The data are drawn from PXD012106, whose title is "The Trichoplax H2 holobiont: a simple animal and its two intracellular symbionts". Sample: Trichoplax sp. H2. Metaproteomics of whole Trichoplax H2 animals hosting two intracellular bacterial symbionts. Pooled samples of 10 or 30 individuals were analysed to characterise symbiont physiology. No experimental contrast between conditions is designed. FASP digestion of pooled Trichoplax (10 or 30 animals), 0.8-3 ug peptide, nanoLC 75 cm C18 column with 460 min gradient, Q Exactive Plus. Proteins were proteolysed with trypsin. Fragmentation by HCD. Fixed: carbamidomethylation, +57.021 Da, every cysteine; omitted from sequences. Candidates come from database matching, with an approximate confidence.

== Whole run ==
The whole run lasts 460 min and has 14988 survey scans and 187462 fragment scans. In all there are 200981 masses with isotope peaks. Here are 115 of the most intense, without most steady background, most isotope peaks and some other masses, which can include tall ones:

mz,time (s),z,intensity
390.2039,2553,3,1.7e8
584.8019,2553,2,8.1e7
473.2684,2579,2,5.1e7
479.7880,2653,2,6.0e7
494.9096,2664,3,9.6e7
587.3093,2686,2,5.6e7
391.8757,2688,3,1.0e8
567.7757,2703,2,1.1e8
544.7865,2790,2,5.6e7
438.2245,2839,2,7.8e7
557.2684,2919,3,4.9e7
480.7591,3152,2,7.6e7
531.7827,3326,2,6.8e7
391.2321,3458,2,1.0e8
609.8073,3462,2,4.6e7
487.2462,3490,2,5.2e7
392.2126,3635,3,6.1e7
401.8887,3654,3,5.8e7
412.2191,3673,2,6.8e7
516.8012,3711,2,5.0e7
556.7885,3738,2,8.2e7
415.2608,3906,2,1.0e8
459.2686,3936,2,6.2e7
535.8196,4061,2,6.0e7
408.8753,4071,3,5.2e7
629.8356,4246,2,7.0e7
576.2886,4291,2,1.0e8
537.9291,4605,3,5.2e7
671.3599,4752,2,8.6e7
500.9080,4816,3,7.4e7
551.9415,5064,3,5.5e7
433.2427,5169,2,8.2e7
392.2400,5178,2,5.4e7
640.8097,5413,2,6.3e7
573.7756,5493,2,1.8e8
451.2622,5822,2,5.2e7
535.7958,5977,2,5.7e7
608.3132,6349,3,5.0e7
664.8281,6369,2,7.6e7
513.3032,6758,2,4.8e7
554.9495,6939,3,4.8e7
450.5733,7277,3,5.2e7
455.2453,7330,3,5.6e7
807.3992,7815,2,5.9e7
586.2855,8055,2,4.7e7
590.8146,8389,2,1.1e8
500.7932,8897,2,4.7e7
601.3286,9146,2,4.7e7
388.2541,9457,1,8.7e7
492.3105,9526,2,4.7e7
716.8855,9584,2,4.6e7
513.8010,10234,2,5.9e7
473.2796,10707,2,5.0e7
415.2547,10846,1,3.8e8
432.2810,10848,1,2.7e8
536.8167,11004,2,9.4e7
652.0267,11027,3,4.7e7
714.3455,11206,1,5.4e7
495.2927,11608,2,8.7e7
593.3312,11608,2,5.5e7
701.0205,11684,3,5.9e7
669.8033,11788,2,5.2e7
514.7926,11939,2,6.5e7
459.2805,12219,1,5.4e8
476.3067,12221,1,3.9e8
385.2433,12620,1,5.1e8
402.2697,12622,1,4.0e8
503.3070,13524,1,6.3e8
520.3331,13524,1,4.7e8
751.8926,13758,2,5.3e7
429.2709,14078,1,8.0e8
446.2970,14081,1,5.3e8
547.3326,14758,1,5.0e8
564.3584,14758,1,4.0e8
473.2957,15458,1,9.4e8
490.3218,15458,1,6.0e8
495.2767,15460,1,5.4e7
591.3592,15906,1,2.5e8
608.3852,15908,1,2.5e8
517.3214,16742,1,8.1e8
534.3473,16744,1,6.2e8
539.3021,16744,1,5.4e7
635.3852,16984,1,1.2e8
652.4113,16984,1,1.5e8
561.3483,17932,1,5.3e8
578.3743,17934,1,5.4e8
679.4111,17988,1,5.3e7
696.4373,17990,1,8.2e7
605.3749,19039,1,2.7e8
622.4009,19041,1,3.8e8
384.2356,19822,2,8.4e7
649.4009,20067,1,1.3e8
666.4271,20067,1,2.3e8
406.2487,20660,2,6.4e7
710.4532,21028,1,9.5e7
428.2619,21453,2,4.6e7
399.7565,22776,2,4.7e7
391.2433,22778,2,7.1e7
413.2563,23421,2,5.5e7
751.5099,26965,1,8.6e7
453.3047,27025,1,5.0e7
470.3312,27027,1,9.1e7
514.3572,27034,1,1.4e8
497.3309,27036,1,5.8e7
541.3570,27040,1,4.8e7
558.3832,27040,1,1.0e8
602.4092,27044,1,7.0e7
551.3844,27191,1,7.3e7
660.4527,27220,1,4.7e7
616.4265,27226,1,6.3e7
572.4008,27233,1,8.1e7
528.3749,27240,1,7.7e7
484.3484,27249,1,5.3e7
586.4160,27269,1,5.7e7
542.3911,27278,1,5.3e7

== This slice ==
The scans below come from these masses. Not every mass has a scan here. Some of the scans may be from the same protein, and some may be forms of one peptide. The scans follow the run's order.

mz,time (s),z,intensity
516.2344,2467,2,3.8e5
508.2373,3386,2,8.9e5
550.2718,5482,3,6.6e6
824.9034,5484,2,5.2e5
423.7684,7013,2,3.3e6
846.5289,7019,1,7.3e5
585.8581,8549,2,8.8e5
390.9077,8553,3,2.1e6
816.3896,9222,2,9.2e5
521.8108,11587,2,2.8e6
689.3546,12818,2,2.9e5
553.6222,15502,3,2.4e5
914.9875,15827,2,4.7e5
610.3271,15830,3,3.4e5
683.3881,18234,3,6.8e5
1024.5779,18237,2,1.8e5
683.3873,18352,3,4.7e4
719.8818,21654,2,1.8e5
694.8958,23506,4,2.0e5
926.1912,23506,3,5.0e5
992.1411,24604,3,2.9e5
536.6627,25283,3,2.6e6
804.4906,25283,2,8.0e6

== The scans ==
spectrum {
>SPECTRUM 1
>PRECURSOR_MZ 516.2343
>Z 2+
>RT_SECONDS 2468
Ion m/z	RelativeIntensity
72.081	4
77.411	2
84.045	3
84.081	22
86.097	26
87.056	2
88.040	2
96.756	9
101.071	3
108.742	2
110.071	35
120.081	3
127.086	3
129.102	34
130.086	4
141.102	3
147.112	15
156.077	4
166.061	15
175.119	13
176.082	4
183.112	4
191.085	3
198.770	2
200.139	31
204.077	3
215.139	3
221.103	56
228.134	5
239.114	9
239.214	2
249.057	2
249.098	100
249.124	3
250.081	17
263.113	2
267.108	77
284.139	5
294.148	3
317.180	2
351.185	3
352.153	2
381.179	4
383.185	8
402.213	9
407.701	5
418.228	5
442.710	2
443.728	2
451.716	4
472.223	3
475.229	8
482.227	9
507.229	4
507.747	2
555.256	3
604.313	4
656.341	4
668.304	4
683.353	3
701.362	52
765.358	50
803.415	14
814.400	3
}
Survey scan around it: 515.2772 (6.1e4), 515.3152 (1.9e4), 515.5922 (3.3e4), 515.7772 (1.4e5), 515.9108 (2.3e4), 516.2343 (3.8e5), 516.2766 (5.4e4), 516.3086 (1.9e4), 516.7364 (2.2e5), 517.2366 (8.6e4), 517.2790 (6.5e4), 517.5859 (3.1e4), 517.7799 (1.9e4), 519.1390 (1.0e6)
Ion assignments: y_1+ = 147.112 | y_2+ = 294.148 | y_3+ = 381.179 | y_4+ = 482.227 | y_5+ = 668.304 | y_6+ = 765.358 | y_6++ = 383.185 | y_7++ = 451.716 | b_2+ = 267.108 | y_1-H2O+ = 129.102 | y_1-NH3+ = 130.086 | y_3-CH4SO+ = 317.180 | y_4-CH4SO+ = 418.228 | y_6-CH4SO+ = 701.362 | y_6-CH4SO++ = 351.185 | y_7-H2O++ = 442.710 | b_2-H2O+ = 249.098 | a_2+ = 239.114 | p-H2O++ = 507.229 | PW internal = 284.139 | imm E-H2O = 84.045 | imm K-NH3 = 84.081 | imm H = 110.071
Sequence: EHPWTSM[+15.9949]K
Conf.: confident, 99%
Other candidates: -
From: enoyl-CoA hydratase (TRIADDRAFT_58079, B3S2M5, Trichoplax adhaerens)

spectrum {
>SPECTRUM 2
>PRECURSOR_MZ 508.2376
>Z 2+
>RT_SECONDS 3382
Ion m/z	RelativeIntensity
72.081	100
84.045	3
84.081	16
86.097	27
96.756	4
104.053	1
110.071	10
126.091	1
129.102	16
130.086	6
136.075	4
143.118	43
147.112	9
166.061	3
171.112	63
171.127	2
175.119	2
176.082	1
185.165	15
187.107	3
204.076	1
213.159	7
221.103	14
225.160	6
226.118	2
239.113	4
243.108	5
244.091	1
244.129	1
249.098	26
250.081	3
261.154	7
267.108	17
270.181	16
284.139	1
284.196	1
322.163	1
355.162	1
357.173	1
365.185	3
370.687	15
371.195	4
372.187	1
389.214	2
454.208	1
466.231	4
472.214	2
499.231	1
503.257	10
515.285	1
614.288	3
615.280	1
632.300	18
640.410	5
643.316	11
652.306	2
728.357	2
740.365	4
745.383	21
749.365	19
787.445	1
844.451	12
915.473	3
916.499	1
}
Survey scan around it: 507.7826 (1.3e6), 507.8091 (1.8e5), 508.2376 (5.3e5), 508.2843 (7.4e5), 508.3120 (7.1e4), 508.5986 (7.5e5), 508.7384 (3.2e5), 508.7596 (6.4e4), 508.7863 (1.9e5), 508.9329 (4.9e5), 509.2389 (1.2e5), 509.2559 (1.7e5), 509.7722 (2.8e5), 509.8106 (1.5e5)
Compared with scan 1, this peptide measures about 15.99 Da lighter. Shared peaks include scan 1's b_2+ and y_1+. Moved by the same mass: scan 1's y_3+ to 365.185, y_4+ to 466.231, y_5+ to 652.306, y_6+ to 749.365.
Ion assignments: y_1+ = 147.112 | y_3+ = 365.185 | y_4+ = 466.231 | y_5+ = 652.306 | y_6+ = 749.365 | b_2+ = 267.108 | y_1-H2O+ = 129.102 | y_1-NH3+ = 130.086 | b_2-H2O+ = 249.098 | a_2+ = 239.113 | p-H2O++ = 499.231 | imm E-H2O = 84.045 | imm K-NH3 = 84.081 | imm M = 104.053 | imm H = 110.071
Sequence: EHPWTSMK
Conf.: confident, 99%
Other candidates: -
From: enoyl-CoA hydratase (TRIADDRAFT_58079, B3S2M5, Trichoplax adhaerens)
Looks chimeric with: VAVLENQNK, charge 2, m/z 507.78; its peaks: b_2+ = 171.112 | y_2+ = 261.154 | b_3+ = 270.181 | y_3+ = 389.214 | y_4+ = 503.257 | y_5+ = 632.300 | y_6+ = 745.383 | y_7+ = 844.451

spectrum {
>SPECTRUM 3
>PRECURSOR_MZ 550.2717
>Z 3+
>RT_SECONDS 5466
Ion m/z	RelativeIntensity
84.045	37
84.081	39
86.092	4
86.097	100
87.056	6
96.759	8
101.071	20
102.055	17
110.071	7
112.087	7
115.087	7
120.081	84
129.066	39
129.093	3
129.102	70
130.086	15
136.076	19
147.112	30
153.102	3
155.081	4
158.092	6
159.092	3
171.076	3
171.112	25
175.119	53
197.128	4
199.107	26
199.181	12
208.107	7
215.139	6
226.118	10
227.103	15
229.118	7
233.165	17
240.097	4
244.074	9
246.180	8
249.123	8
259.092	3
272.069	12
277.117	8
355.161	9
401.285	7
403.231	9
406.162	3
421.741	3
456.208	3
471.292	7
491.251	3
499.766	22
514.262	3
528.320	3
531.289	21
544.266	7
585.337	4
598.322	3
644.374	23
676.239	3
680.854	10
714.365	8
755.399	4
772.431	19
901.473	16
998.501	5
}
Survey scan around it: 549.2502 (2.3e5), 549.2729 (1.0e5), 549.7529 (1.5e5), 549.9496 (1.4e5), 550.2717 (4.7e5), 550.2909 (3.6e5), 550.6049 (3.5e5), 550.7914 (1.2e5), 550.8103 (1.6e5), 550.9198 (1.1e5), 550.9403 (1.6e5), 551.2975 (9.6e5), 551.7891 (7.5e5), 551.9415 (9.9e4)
Ion assignments: y_1+ = 147.112 | y_2+ = 246.180 | y_4+ = 471.292 | y_5+ = 585.337 | y_6+ = 714.365 | y_7++ = 421.741 | y_11++ = 680.854 | y_1-H2O+ = 129.102 | y_1-NH3+ = 130.086 | y_10-H2O++ = 598.322 | b_2-NH3+ = 272.069 | b_5-H2O+ = 676.239 | a_1+ = 101.071 | p-H2O+++ = 544.266 | FEE internal = 406.162 | imm E-H2O = 84.045 | imm K-NH3 = 84.081 | imm L/I = 86.097 | imm N = 87.056 | imm E = 102.055 | imm F = 120.081
Sequence: QCFEELKENPQVK
Conf.: confident, 99%
Other candidates: -
From: enoyl-CoA hydratase (TRIADDRAFT_58079, B3S2M5, Trichoplax adhaerens)

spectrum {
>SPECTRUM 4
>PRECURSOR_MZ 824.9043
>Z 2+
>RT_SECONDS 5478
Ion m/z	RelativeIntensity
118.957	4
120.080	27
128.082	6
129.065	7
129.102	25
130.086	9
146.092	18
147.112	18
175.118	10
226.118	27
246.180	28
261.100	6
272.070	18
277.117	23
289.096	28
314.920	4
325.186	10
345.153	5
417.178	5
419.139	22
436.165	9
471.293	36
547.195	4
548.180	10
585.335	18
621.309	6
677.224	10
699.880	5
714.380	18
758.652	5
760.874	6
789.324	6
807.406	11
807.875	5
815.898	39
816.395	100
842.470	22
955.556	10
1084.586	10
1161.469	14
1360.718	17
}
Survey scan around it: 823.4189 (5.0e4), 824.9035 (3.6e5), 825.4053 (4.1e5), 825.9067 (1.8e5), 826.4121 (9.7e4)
Same neutral mass as scan 3, in a different charge state and at about the same time. The peaks in common include that scan's y_1+, y_2+, y_4+, y_5+ and y_6+.
Ion assignments: y_1+ = 147.112 | y_2+ = 246.180 | y_4+ = 471.293 | y_5+ = 585.335 | y_6+ = 714.380 | y_7+ = 842.470 | y_8+ = 955.556 | y_9+ = 1084.586 | y_11+ = 1360.718 | y_12++ = 760.874 | b_2+ = 289.096 | b_3+ = 436.165 | y_1-H2O+ = 129.102 | y_1-NH3+ = 130.086 | b_2-NH3+ = 272.070 | b_3-NH3+ = 419.139 | b_4-H2O+ = 547.195 | b_4-NH3+ = 548.180 | b_5-NH3+ = 677.224 | b_6-H2O+ = 789.324 | a_2+ = 261.100 | p-H2O++ = 815.898 | p-NH3++ = 816.395 | PQ internal = 226.118 | FE internal = 277.117 | PQV internal = 325.186 | imm F = 120.080
Sequence: QCFEELKENPQVK
Conf.: confident, 99%
Other candidates: -
From: enoyl-CoA hydratase (TRIADDRAFT_58079, B3S2M5, Trichoplax adhaerens)

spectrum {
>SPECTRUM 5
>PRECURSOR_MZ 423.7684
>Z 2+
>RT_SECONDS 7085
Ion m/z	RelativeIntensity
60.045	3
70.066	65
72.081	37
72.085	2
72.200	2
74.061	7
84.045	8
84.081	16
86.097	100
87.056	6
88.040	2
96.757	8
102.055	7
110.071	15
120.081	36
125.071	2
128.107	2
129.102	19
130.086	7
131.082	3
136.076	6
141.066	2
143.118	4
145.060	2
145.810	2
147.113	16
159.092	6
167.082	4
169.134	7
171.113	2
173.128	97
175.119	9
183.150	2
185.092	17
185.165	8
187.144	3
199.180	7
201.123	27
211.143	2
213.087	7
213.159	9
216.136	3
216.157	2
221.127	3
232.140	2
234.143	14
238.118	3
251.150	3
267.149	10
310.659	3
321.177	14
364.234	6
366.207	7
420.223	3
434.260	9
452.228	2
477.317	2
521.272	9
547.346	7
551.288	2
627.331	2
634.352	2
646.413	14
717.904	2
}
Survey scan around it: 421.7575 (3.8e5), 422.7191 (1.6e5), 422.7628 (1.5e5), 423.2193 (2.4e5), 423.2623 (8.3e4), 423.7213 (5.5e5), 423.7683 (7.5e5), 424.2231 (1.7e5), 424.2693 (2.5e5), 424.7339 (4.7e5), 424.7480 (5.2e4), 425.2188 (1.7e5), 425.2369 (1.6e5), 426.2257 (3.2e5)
Ion assignments: y_1+ = 147.113 | y_2+ = 234.143 | y_3+ = 321.177 | y_4+ = 434.260 | y_5+ = 547.346 | y_6+ = 646.413 | b_2+ = 201.123 | y_1-H2O+ = 129.102 | y_1-NH3+ = 130.086 | y_2-H2O+ = 216.136 | a_1+ = 60.045 | a_2+ = 173.128 | IV-CO internal = 185.165 | IV internal = 213.159 | imm V = 72.081 | imm K-NH3 = 84.081 | imm L/I = 86.097
Sequence: SIVLISSK
Conf.: confident, 99%
Other candidates: -
From: enoyl-CoA hydratase (TRIADDRAFT_58079, B3S2M5, Trichoplax adhaerens)

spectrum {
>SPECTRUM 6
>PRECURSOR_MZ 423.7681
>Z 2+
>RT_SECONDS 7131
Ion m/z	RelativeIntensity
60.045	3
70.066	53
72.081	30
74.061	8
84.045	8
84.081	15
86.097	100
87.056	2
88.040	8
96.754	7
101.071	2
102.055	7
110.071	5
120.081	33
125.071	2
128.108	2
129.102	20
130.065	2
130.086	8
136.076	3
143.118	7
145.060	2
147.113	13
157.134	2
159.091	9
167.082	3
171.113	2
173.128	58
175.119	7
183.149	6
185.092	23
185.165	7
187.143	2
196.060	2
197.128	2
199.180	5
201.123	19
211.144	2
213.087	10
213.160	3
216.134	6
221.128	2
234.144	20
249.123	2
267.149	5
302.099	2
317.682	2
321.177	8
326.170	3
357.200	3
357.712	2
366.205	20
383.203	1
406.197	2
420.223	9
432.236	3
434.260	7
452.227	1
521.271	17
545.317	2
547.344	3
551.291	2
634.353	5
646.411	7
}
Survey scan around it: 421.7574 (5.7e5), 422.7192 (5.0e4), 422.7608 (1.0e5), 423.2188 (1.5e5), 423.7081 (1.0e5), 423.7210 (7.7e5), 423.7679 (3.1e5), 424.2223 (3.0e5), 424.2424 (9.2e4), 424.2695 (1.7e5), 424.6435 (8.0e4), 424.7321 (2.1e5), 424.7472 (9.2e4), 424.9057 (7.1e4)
The same precursor as scan 5. Recurring here: that scan's b_2+, y_1+, y_2+, y_3+, y_4+, y_5+ and y_6+.
Ion assignments: y_1+ = 147.113 | y_2+ = 234.144 | y_3+ = 321.177 | y_4+ = 434.260 | y_5+ = 547.344 | y_6+ = 646.411 | b_2+ = 201.123 | y_1-H2O+ = 129.102 | y_1-NH3+ = 130.086 | y_2-H2O+ = 216.134 | a_1+ = 60.045 | a_2+ = 173.128 | IV-CO internal = 185.165 | IV internal = 213.160 | imm V = 72.081 | imm K-NH3 = 84.081 | imm L/I = 86.097
Sequence: SIVLISSK
Conf.: confident, 99%
Other candidates: -
From: enoyl-CoA hydratase (TRIADDRAFT_58079, B3S2M5, Trichoplax adhaerens)
Looks chimeric with: DPLTWSK, charge 2, m/z 423.72; its peaks: b_2+ = 213.087 | b_3+ = 326.170 | y_3+ = 420.223 | y_4+ = 521.271 | y_5+ = 634.353

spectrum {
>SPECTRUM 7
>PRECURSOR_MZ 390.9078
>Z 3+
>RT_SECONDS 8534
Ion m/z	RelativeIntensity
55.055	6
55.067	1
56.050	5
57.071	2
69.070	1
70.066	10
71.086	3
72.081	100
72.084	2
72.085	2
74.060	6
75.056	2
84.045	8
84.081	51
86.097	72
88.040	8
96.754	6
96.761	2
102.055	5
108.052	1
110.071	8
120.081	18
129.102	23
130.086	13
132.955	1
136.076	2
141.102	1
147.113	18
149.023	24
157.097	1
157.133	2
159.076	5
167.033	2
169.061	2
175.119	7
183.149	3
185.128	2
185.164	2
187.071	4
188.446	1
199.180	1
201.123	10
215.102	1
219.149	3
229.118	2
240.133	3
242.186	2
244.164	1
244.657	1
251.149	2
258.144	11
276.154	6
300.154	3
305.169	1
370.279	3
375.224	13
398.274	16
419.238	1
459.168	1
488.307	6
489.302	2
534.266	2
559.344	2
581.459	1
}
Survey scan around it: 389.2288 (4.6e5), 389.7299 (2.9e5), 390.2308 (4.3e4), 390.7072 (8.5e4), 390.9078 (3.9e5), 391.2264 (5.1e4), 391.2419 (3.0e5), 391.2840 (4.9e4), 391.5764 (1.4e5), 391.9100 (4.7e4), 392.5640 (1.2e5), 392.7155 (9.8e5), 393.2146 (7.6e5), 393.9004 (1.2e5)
Ion assignments: y_1+ = 147.113 | y_1++ = 74.060 | y_2+ = 276.154 | y_3+ = 375.224 | y_4+ = 488.307 | y_4++ = 244.657 | y_5+ = 559.344 | b_2+ = 242.186 | b_4+ = 398.274 | y_1-H2O+ = 129.102 | y_1-NH3+ = 130.086 | y_2-H2O+ = 258.144 | b_3-H2O++ = 141.102 | a_4+ = 370.279 | GV internal = 157.097 | AL-CO internal = 157.133 | DA-CO internal = 159.076 | AL internal = 185.128 | DA internal = 187.071 | VE-CO internal = 201.123 | VD internal = 215.102 | VE internal = 229.118 | DAL internal = 300.154 | imm V = 72.081 | imm E-H2O = 84.045 | imm K-NH3 = 84.081 | imm L/I = 86.097 | imm D = 88.040 | imm E = 102.055
Sequence: KLGVVDALVEK
Conf.: confident, 99%
Other candidates: -
From: enoyl-CoA hydratase (TRIADDRAFT_58079, B3S2M5, Trichoplax adhaerens)

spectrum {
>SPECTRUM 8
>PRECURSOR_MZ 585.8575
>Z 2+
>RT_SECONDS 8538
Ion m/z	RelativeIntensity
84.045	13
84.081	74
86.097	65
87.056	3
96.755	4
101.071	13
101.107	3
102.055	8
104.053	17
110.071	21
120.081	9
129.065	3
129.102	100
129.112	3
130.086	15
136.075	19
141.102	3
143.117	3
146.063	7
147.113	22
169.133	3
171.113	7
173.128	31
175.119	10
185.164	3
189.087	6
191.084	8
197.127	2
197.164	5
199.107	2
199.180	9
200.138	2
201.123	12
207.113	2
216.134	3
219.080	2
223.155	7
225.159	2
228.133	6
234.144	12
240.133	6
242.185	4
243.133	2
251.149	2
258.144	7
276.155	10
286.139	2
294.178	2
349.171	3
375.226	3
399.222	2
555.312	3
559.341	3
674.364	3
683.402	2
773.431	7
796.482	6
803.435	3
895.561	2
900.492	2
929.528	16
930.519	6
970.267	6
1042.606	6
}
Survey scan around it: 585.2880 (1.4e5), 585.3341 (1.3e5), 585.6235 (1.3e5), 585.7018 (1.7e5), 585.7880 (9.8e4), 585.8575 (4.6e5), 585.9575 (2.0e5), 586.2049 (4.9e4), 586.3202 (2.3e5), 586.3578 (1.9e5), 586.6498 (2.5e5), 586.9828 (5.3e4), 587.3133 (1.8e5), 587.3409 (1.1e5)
The same neutral mass as scan 7, at another charge and at about the same time. Shared peaks include scan 7's b_2+, y_1+, y_2+, y_3+ and y_5+.
Ion assignments: y_1+ = 147.113 | y_2+ = 276.155 | y_3+ = 375.226 | y_5+ = 559.341 | y_6+ = 674.364 | y_7+ = 773.431 | y_9+ = 929.528 | y_10+ = 1042.606 | b_2+ = 242.185 | b_7+ = 683.402 | b_8+ = 796.482 | b_9+ = 895.561 | y_1-H2O+ = 129.102 | y_1-NH3+ = 130.086 | y_2-H2O+ = 258.144 | b_2-NH3+ = 225.159 | a_1+ = 101.107 | VDA internal = 286.139 | VDAL internal = 399.222 | imm E-H2O = 84.045 | imm K-NH3 = 84.081 | imm L/I = 86.097 | imm E = 102.055
Sequence: KLGVVDALVEK
Conf.: confident, 99%
Other candidates: -
From: enoyl-CoA hydratase (TRIADDRAFT_58079, B3S2M5, Trichoplax adhaerens)

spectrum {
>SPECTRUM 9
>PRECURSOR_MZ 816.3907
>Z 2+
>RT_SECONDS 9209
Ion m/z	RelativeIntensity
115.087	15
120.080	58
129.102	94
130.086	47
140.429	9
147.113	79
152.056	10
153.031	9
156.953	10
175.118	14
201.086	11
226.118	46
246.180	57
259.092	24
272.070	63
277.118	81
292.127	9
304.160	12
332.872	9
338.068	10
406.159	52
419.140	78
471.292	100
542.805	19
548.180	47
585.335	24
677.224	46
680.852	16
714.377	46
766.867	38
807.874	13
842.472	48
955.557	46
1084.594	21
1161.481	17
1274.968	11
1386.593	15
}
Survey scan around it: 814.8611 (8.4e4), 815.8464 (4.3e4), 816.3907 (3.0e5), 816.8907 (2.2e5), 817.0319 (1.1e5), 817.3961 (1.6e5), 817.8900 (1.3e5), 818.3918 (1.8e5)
Compared with scan 3, the neutral mass is about 17.03 Da lighter. The peaks in common include that scan's y_1+, y_2+, y_4+, y_5+, y_6+ and y_11++.
Ion assignments: y_1+ = 147.113 | y_2+ = 246.180 | y_4+ = 471.292 | y_5+ = 585.335 | y_6+ = 714.377 | y_7+ = 842.472 | y_8+ = 955.557 | y_9+ = 1084.594 | y_9++ = 542.805 | y_11++ = 680.852 | b_2+ = 272.070 | b_3+ = 419.140 | b_4+ = 548.180 | b_5+ = 677.224 | b_9+ = 1161.481 | b_11+ = 1386.593 | y_1-H2O+ = 129.102 | y_1-NH3+ = 130.086 | p-NH3++ = 807.874 | PQ internal = 226.118 | EE internal = 259.092 | FE internal = 277.118 | FEE internal = 406.159 | imm F = 120.080
Sequence: [-17.0265]-QCFEELKENPQVK
Conf.: confident, 99%
Other candidates: -
From: enoyl-CoA hydratase (TRIADDRAFT_58079, B3S2M5, Trichoplax adhaerens)

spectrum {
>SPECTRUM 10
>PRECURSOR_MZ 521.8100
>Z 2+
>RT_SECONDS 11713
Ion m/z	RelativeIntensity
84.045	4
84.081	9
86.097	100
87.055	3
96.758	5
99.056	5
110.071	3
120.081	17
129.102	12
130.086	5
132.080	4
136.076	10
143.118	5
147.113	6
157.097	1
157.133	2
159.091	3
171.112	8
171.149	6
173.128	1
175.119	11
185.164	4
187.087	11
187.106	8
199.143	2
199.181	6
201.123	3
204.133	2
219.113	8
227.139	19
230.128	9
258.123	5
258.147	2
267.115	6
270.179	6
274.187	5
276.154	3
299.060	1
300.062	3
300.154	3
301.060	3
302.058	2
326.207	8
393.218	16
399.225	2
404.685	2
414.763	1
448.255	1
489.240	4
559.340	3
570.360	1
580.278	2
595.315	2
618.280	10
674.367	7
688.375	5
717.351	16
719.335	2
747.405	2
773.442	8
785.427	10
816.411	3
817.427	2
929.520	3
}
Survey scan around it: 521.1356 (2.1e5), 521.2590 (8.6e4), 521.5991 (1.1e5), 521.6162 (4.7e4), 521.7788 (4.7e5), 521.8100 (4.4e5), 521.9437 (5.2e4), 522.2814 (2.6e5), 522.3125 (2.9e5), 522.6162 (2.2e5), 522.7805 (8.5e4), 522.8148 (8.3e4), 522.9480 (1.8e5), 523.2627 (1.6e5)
Compared with scan 8, the neutral mass is about 128.10 Da lighter. Shared peaks include that scan's y_1+, y_2+, y_5+, y_6+, y_7+ and y_9+.
Ion assignments: y_1+ = 147.113 | y_2+ = 276.154 | y_5+ = 559.340 | y_6+ = 674.367 | y_7+ = 773.442 | y_9+ = 929.520 | b_2+ = 171.112 | b_3+ = 270.179 | y_1-H2O+ = 129.102 | y_1-NH3+ = 130.086 | y_2-H2O+ = 258.147 | a_2+ = 143.118 | DAL internal = 300.154 | VDAL internal = 399.225 | imm E-H2O = 84.045 | imm K-NH3 = 84.081 | imm L/I = 86.097
Sequence: LGVVDALVEK
Conf.: confident, 99%
Other candidates: -
From: enoyl-CoA hydratase (TRIADDRAFT_58079, B3S2M5, Trichoplax adhaerens)

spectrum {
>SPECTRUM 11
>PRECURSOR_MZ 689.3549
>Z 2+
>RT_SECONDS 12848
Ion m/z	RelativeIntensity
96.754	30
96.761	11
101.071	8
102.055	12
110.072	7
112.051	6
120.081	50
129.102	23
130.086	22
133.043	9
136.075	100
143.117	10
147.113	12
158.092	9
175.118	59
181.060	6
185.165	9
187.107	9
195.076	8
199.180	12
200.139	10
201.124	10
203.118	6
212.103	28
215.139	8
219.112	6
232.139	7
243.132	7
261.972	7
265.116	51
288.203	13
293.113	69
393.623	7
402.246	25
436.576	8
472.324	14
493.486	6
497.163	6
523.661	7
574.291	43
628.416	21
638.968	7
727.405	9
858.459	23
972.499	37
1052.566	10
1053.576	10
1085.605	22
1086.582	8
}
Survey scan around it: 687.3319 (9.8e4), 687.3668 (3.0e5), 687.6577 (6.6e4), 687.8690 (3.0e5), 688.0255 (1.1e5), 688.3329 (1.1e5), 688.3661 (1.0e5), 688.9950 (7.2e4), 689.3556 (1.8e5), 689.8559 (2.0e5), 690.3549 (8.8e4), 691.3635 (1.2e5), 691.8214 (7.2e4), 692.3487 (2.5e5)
Ion assignments: y_1+ = 175.118 | y_2+ = 288.203 | y_4+ = 472.324 | y_6+ = 628.416 | y_8+ = 858.459 | y_9+ = 972.499 | y_10+ = 1085.605 | b_2+ = 293.113 | y_1-NH3+ = 158.092 | a_2+ = 265.116 | EI-CO internal = 215.139 | EI internal = 243.132 | imm E = 102.055 | imm Y = 136.075
Sequence: YEINDDGVAILR
Conf.: confident, 99%
Other candidates: -
From: enoyl-CoA hydratase (TRIADDRAFT_58079, B3S2M5, Trichoplax adhaerens)

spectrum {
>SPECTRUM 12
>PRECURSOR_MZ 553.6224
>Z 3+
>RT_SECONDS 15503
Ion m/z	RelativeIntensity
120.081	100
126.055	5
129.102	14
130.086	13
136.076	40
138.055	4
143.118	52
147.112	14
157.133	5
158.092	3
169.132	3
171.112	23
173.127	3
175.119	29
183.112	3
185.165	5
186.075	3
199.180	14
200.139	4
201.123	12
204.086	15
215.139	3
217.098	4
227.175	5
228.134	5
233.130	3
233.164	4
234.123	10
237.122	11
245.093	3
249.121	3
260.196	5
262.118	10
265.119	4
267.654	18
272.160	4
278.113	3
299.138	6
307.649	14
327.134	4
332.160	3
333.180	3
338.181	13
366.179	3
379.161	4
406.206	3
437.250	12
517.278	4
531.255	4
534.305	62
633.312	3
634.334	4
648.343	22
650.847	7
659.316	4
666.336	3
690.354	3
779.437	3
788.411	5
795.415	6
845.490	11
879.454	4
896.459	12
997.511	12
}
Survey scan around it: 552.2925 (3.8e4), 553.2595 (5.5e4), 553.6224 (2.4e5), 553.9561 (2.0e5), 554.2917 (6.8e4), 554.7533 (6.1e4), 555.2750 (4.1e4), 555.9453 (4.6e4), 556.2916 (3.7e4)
Ion assignments: y_1+ = 175.119 | y_3+ = 437.250 | y_4+ = 534.305 | y_4++ = 267.654 | y_5+ = 648.343 | y_6+ = 795.415 | y_7+ = 896.459 | y_8+ = 997.511 | b_2+ = 171.112 | b_3+ = 272.160 | y_1-NH3+ = 158.092 | y_4-NH3+ = 517.278 | b_5-H2O+ = 531.255 | a_2+ = 143.118 | NL-CO internal = 200.139 | LT internal = 215.139 | NL internal = 228.134 | FN-CO internal = 234.123 | TY-CO internal = 237.122 | TF internal = 249.121 | FN internal = 262.118 | TY internal = 265.119 | YN internal = 278.113 | TYN internal = 379.161 | imm F = 120.081 | imm Y = 136.076
Sequence: GLTYNLTTFNPYVR
Conf.: confident, 99%
Other candidates: -
From: enoyl-CoA hydratase (TRIADDRAFT_58079, B3S2M5, Trichoplax adhaerens)

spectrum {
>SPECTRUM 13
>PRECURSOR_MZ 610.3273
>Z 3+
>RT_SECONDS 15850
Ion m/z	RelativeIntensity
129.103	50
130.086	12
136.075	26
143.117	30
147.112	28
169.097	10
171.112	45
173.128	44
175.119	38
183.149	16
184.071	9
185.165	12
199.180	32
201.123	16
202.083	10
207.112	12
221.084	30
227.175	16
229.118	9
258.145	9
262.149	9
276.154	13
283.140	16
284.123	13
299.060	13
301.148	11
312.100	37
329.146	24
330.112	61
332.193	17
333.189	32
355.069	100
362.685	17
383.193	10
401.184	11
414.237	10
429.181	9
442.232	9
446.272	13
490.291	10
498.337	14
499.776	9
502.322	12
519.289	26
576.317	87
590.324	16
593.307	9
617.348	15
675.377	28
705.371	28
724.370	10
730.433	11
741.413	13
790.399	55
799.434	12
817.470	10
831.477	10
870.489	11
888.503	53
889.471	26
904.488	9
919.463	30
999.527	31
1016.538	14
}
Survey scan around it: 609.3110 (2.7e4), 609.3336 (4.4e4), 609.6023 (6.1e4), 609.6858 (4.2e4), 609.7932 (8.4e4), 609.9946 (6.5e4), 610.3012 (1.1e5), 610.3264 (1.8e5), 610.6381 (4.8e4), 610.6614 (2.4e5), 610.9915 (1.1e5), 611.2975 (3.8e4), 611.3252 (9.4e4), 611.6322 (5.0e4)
Ion assignments: y_1+ = 147.112 | y_2+ = 276.154 | y_4+ = 502.322 | y_5+ = 617.348 | y_6+ = 730.433 | y_7+ = 831.477 | y_8+ = 888.503 | b_2+ = 171.112 | b_5+ = 442.232 | y_1-H2O+ = 129.103 | y_1-NH3+ = 130.086 | y_8-H2O+ = 870.489 | y_9-NH3+ = 999.527 | y_9-H2O++ = 499.776 | a_2+ = 143.117 | a_3+ = 258.145 | VNS-H2O internal = 283.140 | VNS internal = 301.148 | GDGV internal = 329.146
Sequence: IGDGVVNSAQGTLDLLEK
Conf.: confident, 99%
Other candidates: -
From: enoyl-CoA hydratase (TRIADDRAFT_58079, B3S2M5, Trichoplax adhaerens)

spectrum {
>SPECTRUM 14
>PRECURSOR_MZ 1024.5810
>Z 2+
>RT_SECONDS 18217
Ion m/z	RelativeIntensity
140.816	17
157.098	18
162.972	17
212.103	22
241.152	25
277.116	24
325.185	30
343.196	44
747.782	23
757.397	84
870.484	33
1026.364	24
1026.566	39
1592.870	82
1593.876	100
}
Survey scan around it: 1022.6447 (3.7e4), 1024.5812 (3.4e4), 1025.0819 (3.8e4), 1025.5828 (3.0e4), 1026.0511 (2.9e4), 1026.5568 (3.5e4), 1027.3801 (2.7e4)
Ion assignments: y_8+ = 757.397 | y_9+ = 870.484 | y_11+ = 1026.566 | y_16+ = 1592.870 | b_4+ = 343.196 | b_4-H2O+ = 325.185 | GV internal = 157.098 | y_16+ 13C = 1593.876
Sequence: TAIGLPEVQLGVLPAAGGTQR
Conf.: probable, 90%
Other candidates: -
From: enoyl-CoA hydratase (TRIADDRAFT_58079, B3S2M5, Trichoplax adhaerens)

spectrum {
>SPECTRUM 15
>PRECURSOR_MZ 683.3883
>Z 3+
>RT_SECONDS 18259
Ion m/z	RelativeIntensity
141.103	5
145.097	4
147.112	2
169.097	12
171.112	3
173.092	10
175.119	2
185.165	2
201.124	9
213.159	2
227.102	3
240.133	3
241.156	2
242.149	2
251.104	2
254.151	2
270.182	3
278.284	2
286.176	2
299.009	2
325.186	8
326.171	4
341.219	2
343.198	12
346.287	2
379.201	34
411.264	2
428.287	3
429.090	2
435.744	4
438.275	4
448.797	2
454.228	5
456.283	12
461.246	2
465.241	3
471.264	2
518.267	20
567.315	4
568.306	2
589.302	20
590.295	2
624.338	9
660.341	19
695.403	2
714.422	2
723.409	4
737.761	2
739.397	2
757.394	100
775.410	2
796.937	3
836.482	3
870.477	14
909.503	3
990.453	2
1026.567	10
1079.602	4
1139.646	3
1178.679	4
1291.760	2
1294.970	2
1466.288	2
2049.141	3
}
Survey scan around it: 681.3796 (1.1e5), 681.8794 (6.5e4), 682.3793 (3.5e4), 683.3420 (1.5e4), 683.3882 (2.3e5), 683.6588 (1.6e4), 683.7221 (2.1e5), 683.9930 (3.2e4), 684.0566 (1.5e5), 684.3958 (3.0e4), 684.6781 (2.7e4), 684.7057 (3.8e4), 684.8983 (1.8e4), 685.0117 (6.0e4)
The same neutral mass as scan 14, in a different charge state. The peaks in common include that scan's b_4+, y_8+, y_9+ and y_11+.
Ion assignments: y_1+ = 175.119 | y_4+ = 461.246 | y_5+ = 518.267 | y_6+ = 589.302 | y_7+ = 660.341 | y_8+ = 757.394 | y_8++ = 379.201 | y_9+ = 870.477 | y_9++ = 435.744 | y_11+ = 1026.567 | y_12+ = 1139.646 | y_16++ = 796.937 | b_2+ = 173.092 | b_3+ = 286.176 | b_4+ = 343.198 | b_5+ = 456.283 | b_9+ = 909.503 | b_11+ = 1079.602 | b_12+ = 1178.679 | b_13+ = 1291.760 | b_4-H2O+ = 325.186 | b_5-H2O+ = 438.275 | a_2+ = 145.097 | a_5+ = 428.287 | PA-CO internal = 141.103 | PA internal = 169.097 | IG internal = 171.112 | VL-CO internal = 185.165 | VL internal = 213.159 | PE internal = 227.102 | PAA internal = 240.133 | QL internal = 242.149 | LGV internal = 270.182 | PEV internal = 326.171 | VQL internal = 341.219 | PEVQ internal = 454.228 | PEVQL internal = 567.315 | PEVQLG internal = 624.338
Sequence: TAIGLPEVQLGVLPAAGGTQR
Conf.: confident, 99%
Other candidates: -
From: enoyl-CoA hydratase (TRIADDRAFT_58079, B3S2M5, Trichoplax adhaerens)

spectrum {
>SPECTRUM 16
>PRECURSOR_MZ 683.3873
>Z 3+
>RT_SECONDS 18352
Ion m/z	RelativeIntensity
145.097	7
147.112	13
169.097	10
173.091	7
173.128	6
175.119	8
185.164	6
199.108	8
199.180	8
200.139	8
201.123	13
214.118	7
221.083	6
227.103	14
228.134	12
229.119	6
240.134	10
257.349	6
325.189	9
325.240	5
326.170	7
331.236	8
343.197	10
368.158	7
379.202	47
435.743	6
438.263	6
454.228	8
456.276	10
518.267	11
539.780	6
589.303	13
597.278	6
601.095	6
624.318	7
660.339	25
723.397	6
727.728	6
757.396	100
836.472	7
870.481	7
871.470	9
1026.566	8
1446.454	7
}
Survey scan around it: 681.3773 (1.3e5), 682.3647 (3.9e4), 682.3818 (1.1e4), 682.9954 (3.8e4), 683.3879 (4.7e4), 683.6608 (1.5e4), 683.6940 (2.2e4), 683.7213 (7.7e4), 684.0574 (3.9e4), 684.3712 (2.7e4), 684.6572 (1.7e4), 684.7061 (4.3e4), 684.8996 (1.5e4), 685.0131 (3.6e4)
Same precursor as scan 15, but 2 min later. Recurring here: scan 15's y_5+, y_6+, y_7+, y_8+, y_8++, y_9+, y_9++ and y_11+.
Ion assignments: y_1+ = 175.119 | y_5+ = 518.267 | y_6+ = 589.303 | y_7+ = 660.339 | y_8+ = 757.396 | y_8++ = 379.202 | y_9+ = 870.481 | y_9++ = 435.743 | y_11+ = 1026.566 | b_2+ = 173.091 | b_4+ = 343.197 | b_5+ = 456.276 | b_4-H2O+ = 325.189 | a_2+ = 145.097 | PA internal = 169.097 | PE-CO internal = 199.108 | VQ-CO internal = 200.139 | EV-CO internal = 201.123 | PE internal = 227.103 | VQ internal = 228.134 | EV internal = 229.119 | PAA internal = 240.134 | PEV internal = 326.170 | PEVQ internal = 454.228
Sequence: TAIGLPEVQLGVLPAAGGTQR
Conf.: confident, 99%
Other candidates: -
From: enoyl-CoA hydratase (TRIADDRAFT_58079, B3S2M5, Trichoplax adhaerens)

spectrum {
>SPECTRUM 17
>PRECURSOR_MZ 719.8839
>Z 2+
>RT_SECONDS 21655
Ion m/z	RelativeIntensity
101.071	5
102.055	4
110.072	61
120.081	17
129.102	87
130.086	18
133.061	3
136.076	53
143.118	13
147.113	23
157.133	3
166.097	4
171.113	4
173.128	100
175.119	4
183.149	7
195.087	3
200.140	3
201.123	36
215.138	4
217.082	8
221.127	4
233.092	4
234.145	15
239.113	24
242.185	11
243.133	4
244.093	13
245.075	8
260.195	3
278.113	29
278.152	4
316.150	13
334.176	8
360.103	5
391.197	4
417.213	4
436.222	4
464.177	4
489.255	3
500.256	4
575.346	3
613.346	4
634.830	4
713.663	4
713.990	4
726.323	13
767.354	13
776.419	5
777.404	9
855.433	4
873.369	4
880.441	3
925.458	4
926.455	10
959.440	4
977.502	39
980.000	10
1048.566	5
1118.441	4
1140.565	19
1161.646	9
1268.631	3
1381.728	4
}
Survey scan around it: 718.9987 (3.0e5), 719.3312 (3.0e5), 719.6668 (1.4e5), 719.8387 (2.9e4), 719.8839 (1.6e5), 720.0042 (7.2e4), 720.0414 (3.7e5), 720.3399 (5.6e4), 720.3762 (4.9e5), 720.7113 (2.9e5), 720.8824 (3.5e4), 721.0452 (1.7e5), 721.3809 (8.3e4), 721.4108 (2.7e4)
Ion assignments: y_1+ = 147.113 | y_2+ = 260.195 | y_7+ = 777.404 | y_10+ = 1048.566 | y_11+ = 1161.646 | b_2+ = 278.113 | b_3+ = 391.197 | y_1-H2O+ = 129.102 | y_1-NH3+ = 130.086 | y_2-H2O+ = 242.185 | imm Y = 136.076
Sequence: YNLASLGLMTDIK
Conf.: probable, 90%
Other candidates: -
From: enoyl-CoA hydratase (TRIADDRAFT_58079, B3S2M5, Trichoplax adhaerens)

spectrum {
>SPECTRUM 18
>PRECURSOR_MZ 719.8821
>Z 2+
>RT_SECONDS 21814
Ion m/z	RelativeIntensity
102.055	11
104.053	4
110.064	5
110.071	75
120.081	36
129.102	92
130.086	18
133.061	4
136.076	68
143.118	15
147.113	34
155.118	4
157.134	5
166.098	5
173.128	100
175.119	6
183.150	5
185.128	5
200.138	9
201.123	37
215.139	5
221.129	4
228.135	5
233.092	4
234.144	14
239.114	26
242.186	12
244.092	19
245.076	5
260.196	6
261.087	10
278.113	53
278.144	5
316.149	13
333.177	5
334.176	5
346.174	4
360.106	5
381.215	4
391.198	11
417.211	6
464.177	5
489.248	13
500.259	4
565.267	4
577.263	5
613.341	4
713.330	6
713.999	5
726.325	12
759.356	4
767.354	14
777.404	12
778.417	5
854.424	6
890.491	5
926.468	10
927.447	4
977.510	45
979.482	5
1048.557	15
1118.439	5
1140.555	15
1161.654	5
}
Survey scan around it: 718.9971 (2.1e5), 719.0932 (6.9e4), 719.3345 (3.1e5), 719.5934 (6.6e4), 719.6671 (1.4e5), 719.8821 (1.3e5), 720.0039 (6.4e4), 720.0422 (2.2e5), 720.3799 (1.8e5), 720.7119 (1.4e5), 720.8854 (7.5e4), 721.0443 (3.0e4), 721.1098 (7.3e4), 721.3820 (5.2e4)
Same precursor as scan 17, but 3 min later. Recurring here: scan 17's b_2+, b_3+, y_1+, y_2+, y_7+, y_10+ and y_11+.
Ion assignments: y_1+ = 147.113 | y_2+ = 260.196 | y_7+ = 777.404 | y_8+ = 890.491 | y_10+ = 1048.557 | y_11+ = 1161.654 | b_2+ = 278.113 | b_3+ = 391.198 | y_1-H2O+ = 129.102 | y_1-NH3+ = 130.086 | y_2-H2O+ = 242.186 | b_2-NH3+ = 261.087 | imm M = 104.053 | imm Y = 136.076
Sequence: YNLASLGLMTDIK
Conf.: confident, 99%
Other candidates: -
From: enoyl-CoA hydratase (TRIADDRAFT_58079, B3S2M5, Trichoplax adhaerens)

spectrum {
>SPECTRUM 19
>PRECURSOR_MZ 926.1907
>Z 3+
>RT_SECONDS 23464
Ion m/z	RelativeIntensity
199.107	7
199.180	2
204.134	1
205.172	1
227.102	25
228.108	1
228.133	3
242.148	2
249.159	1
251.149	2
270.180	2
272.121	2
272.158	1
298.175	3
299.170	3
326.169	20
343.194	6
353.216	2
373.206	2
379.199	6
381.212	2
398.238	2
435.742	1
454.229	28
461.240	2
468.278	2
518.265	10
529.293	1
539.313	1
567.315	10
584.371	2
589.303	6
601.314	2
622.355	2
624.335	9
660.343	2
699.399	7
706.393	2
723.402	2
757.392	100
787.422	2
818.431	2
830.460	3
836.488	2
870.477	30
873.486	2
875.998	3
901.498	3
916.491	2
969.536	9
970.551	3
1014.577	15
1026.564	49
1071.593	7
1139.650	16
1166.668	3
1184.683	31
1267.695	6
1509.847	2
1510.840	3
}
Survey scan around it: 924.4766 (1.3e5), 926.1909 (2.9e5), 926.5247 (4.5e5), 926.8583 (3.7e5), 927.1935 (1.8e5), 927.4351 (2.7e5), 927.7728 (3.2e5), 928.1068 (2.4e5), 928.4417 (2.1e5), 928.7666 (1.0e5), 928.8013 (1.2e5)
Compared with scan 14, the neutral mass is about 728.40 Da heavier. Shared peaks include scan 14's y_8+, y_9+ and y_11+. Shifted by that mass: that scan's b_4+ to 1071.593 (b_11+ here).
Ion assignments: y_4+ = 461.240 | y_5+ = 518.265 | y_6+ = 589.303 | y_7+ = 660.343 | y_8+ = 757.392 | y_8++ = 379.199 | y_9+ = 870.477 | y_9++ = 435.742 | y_10+ = 969.536 | y_11+ = 1026.564 | y_12+ = 1139.650 | y_13+ = 1267.695 | b_3+ = 272.158 | b_4+ = 373.206 | b_6+ = 601.314 | b_8+ = 830.460 | b_9+ = 901.498 | b_10+ = 1014.577 | b_11+ = 1071.593 | b_12+ = 1184.683 | b_15+ = 1509.847 | b_17++ = 875.998 | y_18-NH3++ = 873.486 | b_5-H2O+ = 468.278 | b_12-H2O+ = 1166.668 | PE-CO internal = 199.107 | PE internal = 227.102 | VQ internal = 228.133 | QL internal = 242.148 | LGV internal = 270.180 | QLG internal = 299.170 | PEV internal = 326.169 | TAIG internal = 343.194 | LPAA internal = 353.216 | VQLG internal = 398.238 | PEVQ internal = 454.229 | PEVQL internal = 567.315 | PEVQLG internal = 624.335 | b_15+ 13C = 1510.840
Sequence: IASTLDKTAIGLPEVQLGVLPAAGGTQR
Conf.: confident, 99%
Other candidates: -
From: enoyl-CoA hydratase (TRIADDRAFT_58079, B3S2M5, Trichoplax adhaerens)

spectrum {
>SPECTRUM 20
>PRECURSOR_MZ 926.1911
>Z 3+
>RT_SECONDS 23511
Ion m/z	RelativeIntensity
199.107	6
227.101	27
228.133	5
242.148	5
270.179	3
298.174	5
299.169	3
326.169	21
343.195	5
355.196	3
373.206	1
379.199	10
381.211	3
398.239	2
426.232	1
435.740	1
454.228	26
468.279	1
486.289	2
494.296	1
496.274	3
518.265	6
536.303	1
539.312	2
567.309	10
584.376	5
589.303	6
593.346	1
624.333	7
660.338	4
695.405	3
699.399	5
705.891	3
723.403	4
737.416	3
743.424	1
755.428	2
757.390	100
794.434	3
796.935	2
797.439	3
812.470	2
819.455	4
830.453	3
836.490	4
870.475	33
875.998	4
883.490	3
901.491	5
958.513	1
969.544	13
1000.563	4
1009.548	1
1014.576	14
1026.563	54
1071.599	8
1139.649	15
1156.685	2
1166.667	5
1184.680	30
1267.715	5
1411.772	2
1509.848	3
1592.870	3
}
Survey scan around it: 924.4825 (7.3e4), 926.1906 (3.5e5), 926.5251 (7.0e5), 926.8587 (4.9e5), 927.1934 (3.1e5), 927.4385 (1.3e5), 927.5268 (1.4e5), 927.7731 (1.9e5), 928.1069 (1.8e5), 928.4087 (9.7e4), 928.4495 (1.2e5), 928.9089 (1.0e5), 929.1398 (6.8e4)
Same precursor as scan 19. Shared peaks include that scan's y_8+, y_8++, y_9+, y_9++, y_10+, y_11+, y_12+ and y_13+.
Ion assignments: y_5+ = 518.265 | y_6+ = 589.303 | y_7+ = 660.338 | y_8+ = 757.390 | y_8++ = 379.199 | y_9+ = 870.475 | y_9++ = 435.740 | y_10+ = 969.544 | y_11+ = 1026.563 | y_12+ = 1139.649 | y_13+ = 1267.715 | y_16+ = 1592.870 | y_16++ = 796.935 | b_4+ = 373.206 | b_5+ = 486.289 | b_8+ = 830.453 | b_9+ = 901.491 | b_10+ = 1014.576 | b_11+ = 1071.599 | b_11++ = 536.303 | b_12+ = 1184.680 | b_14++ = 705.891 | b_15+ = 1509.848 | b_15++ = 755.428 | b_16++ = 819.455 | b_17++ = 875.998 | b_4-H2O+ = 355.196 | b_5-H2O+ = 468.279 | b_9-H2O+ = 883.490 | b_12-H2O+ = 1166.667 | a_12+ = 1156.685 | PE-CO internal = 199.107 | PE internal = 227.101 | VQ internal = 228.133 | QL internal = 242.148 | LGV internal = 270.179 | QLG internal = 299.169 | PEV internal = 326.169 | TAIG internal = 343.195 | VQLG internal = 398.239 | PEVQ internal = 454.228 | PEVQL internal = 567.309 | PEVQLG internal = 624.333 | y_16++ 13C = 797.439
Sequence: IASTLDKTAIGLPEVQLGVLPAAGGTQR
Conf.: confident, 99%
Other candidates: -
From: enoyl-CoA hydratase (TRIADDRAFT_58079, B3S2M5, Trichoplax adhaerens)

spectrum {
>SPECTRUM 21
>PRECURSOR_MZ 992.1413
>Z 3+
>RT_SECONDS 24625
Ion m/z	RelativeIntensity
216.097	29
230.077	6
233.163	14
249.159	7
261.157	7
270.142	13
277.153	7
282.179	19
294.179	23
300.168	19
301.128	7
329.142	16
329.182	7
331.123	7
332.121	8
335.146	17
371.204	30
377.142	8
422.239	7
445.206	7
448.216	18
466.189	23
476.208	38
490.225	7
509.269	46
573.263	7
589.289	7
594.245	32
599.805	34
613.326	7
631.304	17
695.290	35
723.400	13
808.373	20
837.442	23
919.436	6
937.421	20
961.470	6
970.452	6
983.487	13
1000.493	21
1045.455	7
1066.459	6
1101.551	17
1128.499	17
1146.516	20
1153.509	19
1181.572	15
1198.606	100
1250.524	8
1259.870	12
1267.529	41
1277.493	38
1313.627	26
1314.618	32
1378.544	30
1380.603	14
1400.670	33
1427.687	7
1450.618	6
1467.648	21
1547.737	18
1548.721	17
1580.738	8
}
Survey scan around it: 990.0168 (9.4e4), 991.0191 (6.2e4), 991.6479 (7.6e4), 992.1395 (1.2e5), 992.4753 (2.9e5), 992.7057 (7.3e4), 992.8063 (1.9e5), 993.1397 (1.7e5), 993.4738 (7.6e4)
Ion assignments: y_2+ = 335.146 | y_3+ = 466.189 | y_4+ = 594.245 | y_5+ = 695.290 | y_6+ = 808.373 | y_7+ = 937.421 | y_8+ = 1066.459 | y_9+ = 1153.509 | y_10+ = 1267.529 | y_11+ = 1380.603 | y_12+ = 1467.648 | y_13+ = 1580.738 | b_3+ = 329.142 | b_4+ = 476.208 | b_5+ = 589.289 | b_11+ = 1146.516 | y_10-NH3+ = 1250.524 | y_12-NH3+ = 1450.618 | y_23-H2O++ = 1314.618 | a_4+ = 448.216 | SGA internal = 216.097 | INT internal = 329.182 | NSE internal = 331.123 | DNF internal = 377.142 | DNFI internal = 490.225
Sequence: VDNFISGADINTFLSINSEELTQMCR
Conf.: probable, 90%
Other candidates: -
From: enoyl-CoA hydratase (TRIADDRAFT_58079, B3S2M5, Trichoplax adhaerens)

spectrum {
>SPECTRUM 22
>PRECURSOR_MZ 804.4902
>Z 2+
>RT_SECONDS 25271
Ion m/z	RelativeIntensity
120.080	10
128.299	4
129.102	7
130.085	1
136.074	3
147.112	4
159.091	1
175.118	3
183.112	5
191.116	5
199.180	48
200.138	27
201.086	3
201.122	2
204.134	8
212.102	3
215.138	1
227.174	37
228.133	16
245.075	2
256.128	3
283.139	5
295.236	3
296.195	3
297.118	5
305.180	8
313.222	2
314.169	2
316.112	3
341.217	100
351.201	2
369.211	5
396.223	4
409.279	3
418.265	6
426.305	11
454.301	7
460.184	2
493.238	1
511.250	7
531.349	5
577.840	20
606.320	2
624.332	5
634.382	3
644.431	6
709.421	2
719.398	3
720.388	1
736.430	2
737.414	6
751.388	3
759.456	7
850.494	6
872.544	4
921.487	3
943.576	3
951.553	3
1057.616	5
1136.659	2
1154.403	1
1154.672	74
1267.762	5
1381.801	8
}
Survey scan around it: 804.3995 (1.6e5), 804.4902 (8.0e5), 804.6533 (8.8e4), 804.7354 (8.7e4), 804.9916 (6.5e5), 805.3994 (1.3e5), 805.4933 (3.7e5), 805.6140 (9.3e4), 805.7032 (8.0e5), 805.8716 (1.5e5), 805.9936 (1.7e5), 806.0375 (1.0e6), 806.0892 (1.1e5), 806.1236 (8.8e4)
Ion assignments: y_1+ = 147.112 | y_2+ = 204.134 | y_3+ = 305.180 | y_4+ = 418.265 | y_5+ = 531.349 | y_6+ = 644.431 | y_7+ = 759.456 | y_8+ = 872.544 | y_9+ = 943.576 | y_10+ = 1057.616 | y_11+ = 1154.672 | y_11++ = 577.840 | y_12+ = 1267.762 | y_12++ = 634.382 | y_13+ = 1381.801 | b_2+ = 227.174 | b_3+ = 341.217 | b_4+ = 454.301 | b_7+ = 736.430 | y_1-H2O+ = 129.102 | y_1-NH3+ = 130.085 | y_11-H2O+ = 1136.659 | b_7-NH3+ = 719.398 | a_2+ = 199.180 | a_3+ = 313.222 | a_4+ = 426.305 | IN-CO internal = 200.138 | PN internal = 212.102 | LT internal = 215.138 | IN internal = 228.133 | PNA internal = 283.139 | LPNA internal = 396.223 | PNALD internal = 511.250 | PNALDL internal = 624.332
Sequence: LINLPNALDLLLTGK
Conf.: confident, 99%
Other candidates: -
From: enoyl-CoA hydratase (TRIADDRAFT_58079, B3S2M5, Trichoplax adhaerens)

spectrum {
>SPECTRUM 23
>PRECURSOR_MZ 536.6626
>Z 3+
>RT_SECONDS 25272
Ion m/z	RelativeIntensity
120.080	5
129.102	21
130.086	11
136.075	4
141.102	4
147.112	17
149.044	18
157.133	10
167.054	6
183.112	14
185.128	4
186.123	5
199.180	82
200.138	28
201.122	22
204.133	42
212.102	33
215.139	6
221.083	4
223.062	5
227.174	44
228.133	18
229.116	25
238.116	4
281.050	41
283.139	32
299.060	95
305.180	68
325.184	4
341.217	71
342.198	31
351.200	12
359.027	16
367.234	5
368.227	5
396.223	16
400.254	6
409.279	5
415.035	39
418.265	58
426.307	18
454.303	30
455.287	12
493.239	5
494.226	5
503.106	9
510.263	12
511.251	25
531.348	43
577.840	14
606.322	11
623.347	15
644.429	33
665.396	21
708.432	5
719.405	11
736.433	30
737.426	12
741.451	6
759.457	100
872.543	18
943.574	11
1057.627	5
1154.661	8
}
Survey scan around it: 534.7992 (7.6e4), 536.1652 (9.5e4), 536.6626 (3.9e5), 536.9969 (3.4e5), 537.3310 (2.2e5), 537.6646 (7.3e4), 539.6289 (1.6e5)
Same neutral mass as scan 22, at another charge and at about the same time. Shared peaks include scan 22's y_4+, y_5+, y_6+, y_7+, y_8+, y_9+, y_10+ and y_11++.
Ion assignments: y_1+ = 147.112 | y_2+ = 204.133 | y_3+ = 305.180 | y_4+ = 418.265 | y_5+ = 531.348 | y_6+ = 644.429 | y_7+ = 759.457 | y_8+ = 872.543 | y_9+ = 943.574 | y_10+ = 1057.627 | y_11++ = 577.840 | b_2+ = 227.174 | b_3+ = 341.217 | b_4+ = 454.303 | b_6+ = 665.396 | b_7+ = 736.433 | y_1-H2O+ = 129.102 | y_1-NH3+ = 130.086 | y_2-H2O+ = 186.123 | y_4-H2O+ = 400.254 | y_4-NH3++ = 201.122 | y_7-H2O+ = 741.451 | b_7-NH3+ = 719.405 | a_2+ = 199.180 | a_4+ = 426.307 | a_7+ = 708.432 | AL-CO internal = 157.133 | AL internal = 185.128 | IN-CO internal = 200.138 | PN internal = 212.102 | LT internal = 215.139 | IN internal = 228.133 | LD internal = 229.116 | PNA internal = 283.139 | NLP internal = 325.184 | LDL internal = 342.198 | LPNA internal = 396.223 | LDLL internal = 455.287 | PNALD internal = 511.251
Sequence: LINLPNALDLLLTGK
Conf.: confident, 99%
Other candidates: -
From: enoyl-CoA hydratase (TRIADDRAFT_58079, B3S2M5, Trichoplax adhaerens)

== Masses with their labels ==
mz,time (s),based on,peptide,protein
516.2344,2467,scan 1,EHPWTSM[+15.9949]K,enoyl-CoA hydratase (B3S2M5)
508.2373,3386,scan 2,EHPWTSMK,enoyl-CoA hydratase (B3S2M5)
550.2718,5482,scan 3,QCFEELKENPQVK,enoyl-CoA hydratase (B3S2M5)
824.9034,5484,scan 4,QCFEELKENPQVK,enoyl-CoA hydratase (B3S2M5)
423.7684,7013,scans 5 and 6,SIVLISSK,enoyl-CoA hydratase (B3S2M5)
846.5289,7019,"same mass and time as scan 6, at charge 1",SIVLISSK,enoyl-CoA hydratase (B3S2M5)
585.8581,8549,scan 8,KLGVVDALVEK,enoyl-CoA hydratase (B3S2M5)
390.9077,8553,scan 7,KLGVVDALVEK,enoyl-CoA hydratase (B3S2M5)
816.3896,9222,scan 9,[-17.0265]-QCFEELKENPQVK,enoyl-CoA hydratase (B3S2M5)
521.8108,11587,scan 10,LGVVDALVEK,enoyl-CoA hydratase (B3S2M5)
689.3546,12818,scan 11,YEINDDGVAILR,enoyl-CoA hydratase (B3S2M5)
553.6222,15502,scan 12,GLTYNLTTFNPYVR,enoyl-CoA hydratase (B3S2M5)
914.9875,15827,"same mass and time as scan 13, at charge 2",IGDGVVNSAQGTLDLLEK,enoyl-CoA hydratase (B3S2M5)
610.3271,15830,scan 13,IGDGVVNSAQGTLDLLEK,enoyl-CoA hydratase (B3S2M5)
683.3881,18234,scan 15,TAIGLPEVQLGVLPAAGGTQR,enoyl-CoA hydratase (B3S2M5)
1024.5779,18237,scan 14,TAIGLPEVQLGVLPAAGGTQR,enoyl-CoA hydratase (B3S2M5)
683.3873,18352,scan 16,TAIGLPEVQLGVLPAAGGTQR,enoyl-CoA hydratase (B3S2M5)
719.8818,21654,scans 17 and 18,YNLASLGLMTDIK,enoyl-CoA hydratase (B3S2M5)
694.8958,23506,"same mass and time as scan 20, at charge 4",IASTLDKTAIGLPEVQLGVLPAAGGTQR,enoyl-CoA hydratase (B3S2M5)
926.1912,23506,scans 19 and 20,IASTLDKTAIGLPEVQLGVLPAAGGTQR,enoyl-CoA hydratase (B3S2M5)
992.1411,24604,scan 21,VDNFISGADINTFLSINSEELTQMCR,enoyl-CoA hydratase (B3S2M5)
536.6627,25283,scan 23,LINLPNALDLLLTGK,enoyl-CoA hydratase (B3S2M5)
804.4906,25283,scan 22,LINLPNALDLLLTGK,enoyl-CoA hydratase (B3S2M5)

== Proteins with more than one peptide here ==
- Scans 1, 2, 3, 4, 5, 6, 7, 8, 9, 10, 11, 12, 13, 14, 15, 16, 17, 18, 19, 20, 21, 22 and 23: 13 peptides of enoyl-CoA hydratase (TRIADDRAFT_58079, B3S2M5, Trichoplax adhaerens). These scans cover residues 12-23, 31-90, 129-156, 160-174, 183-211 and 230-251 of its 737 residues.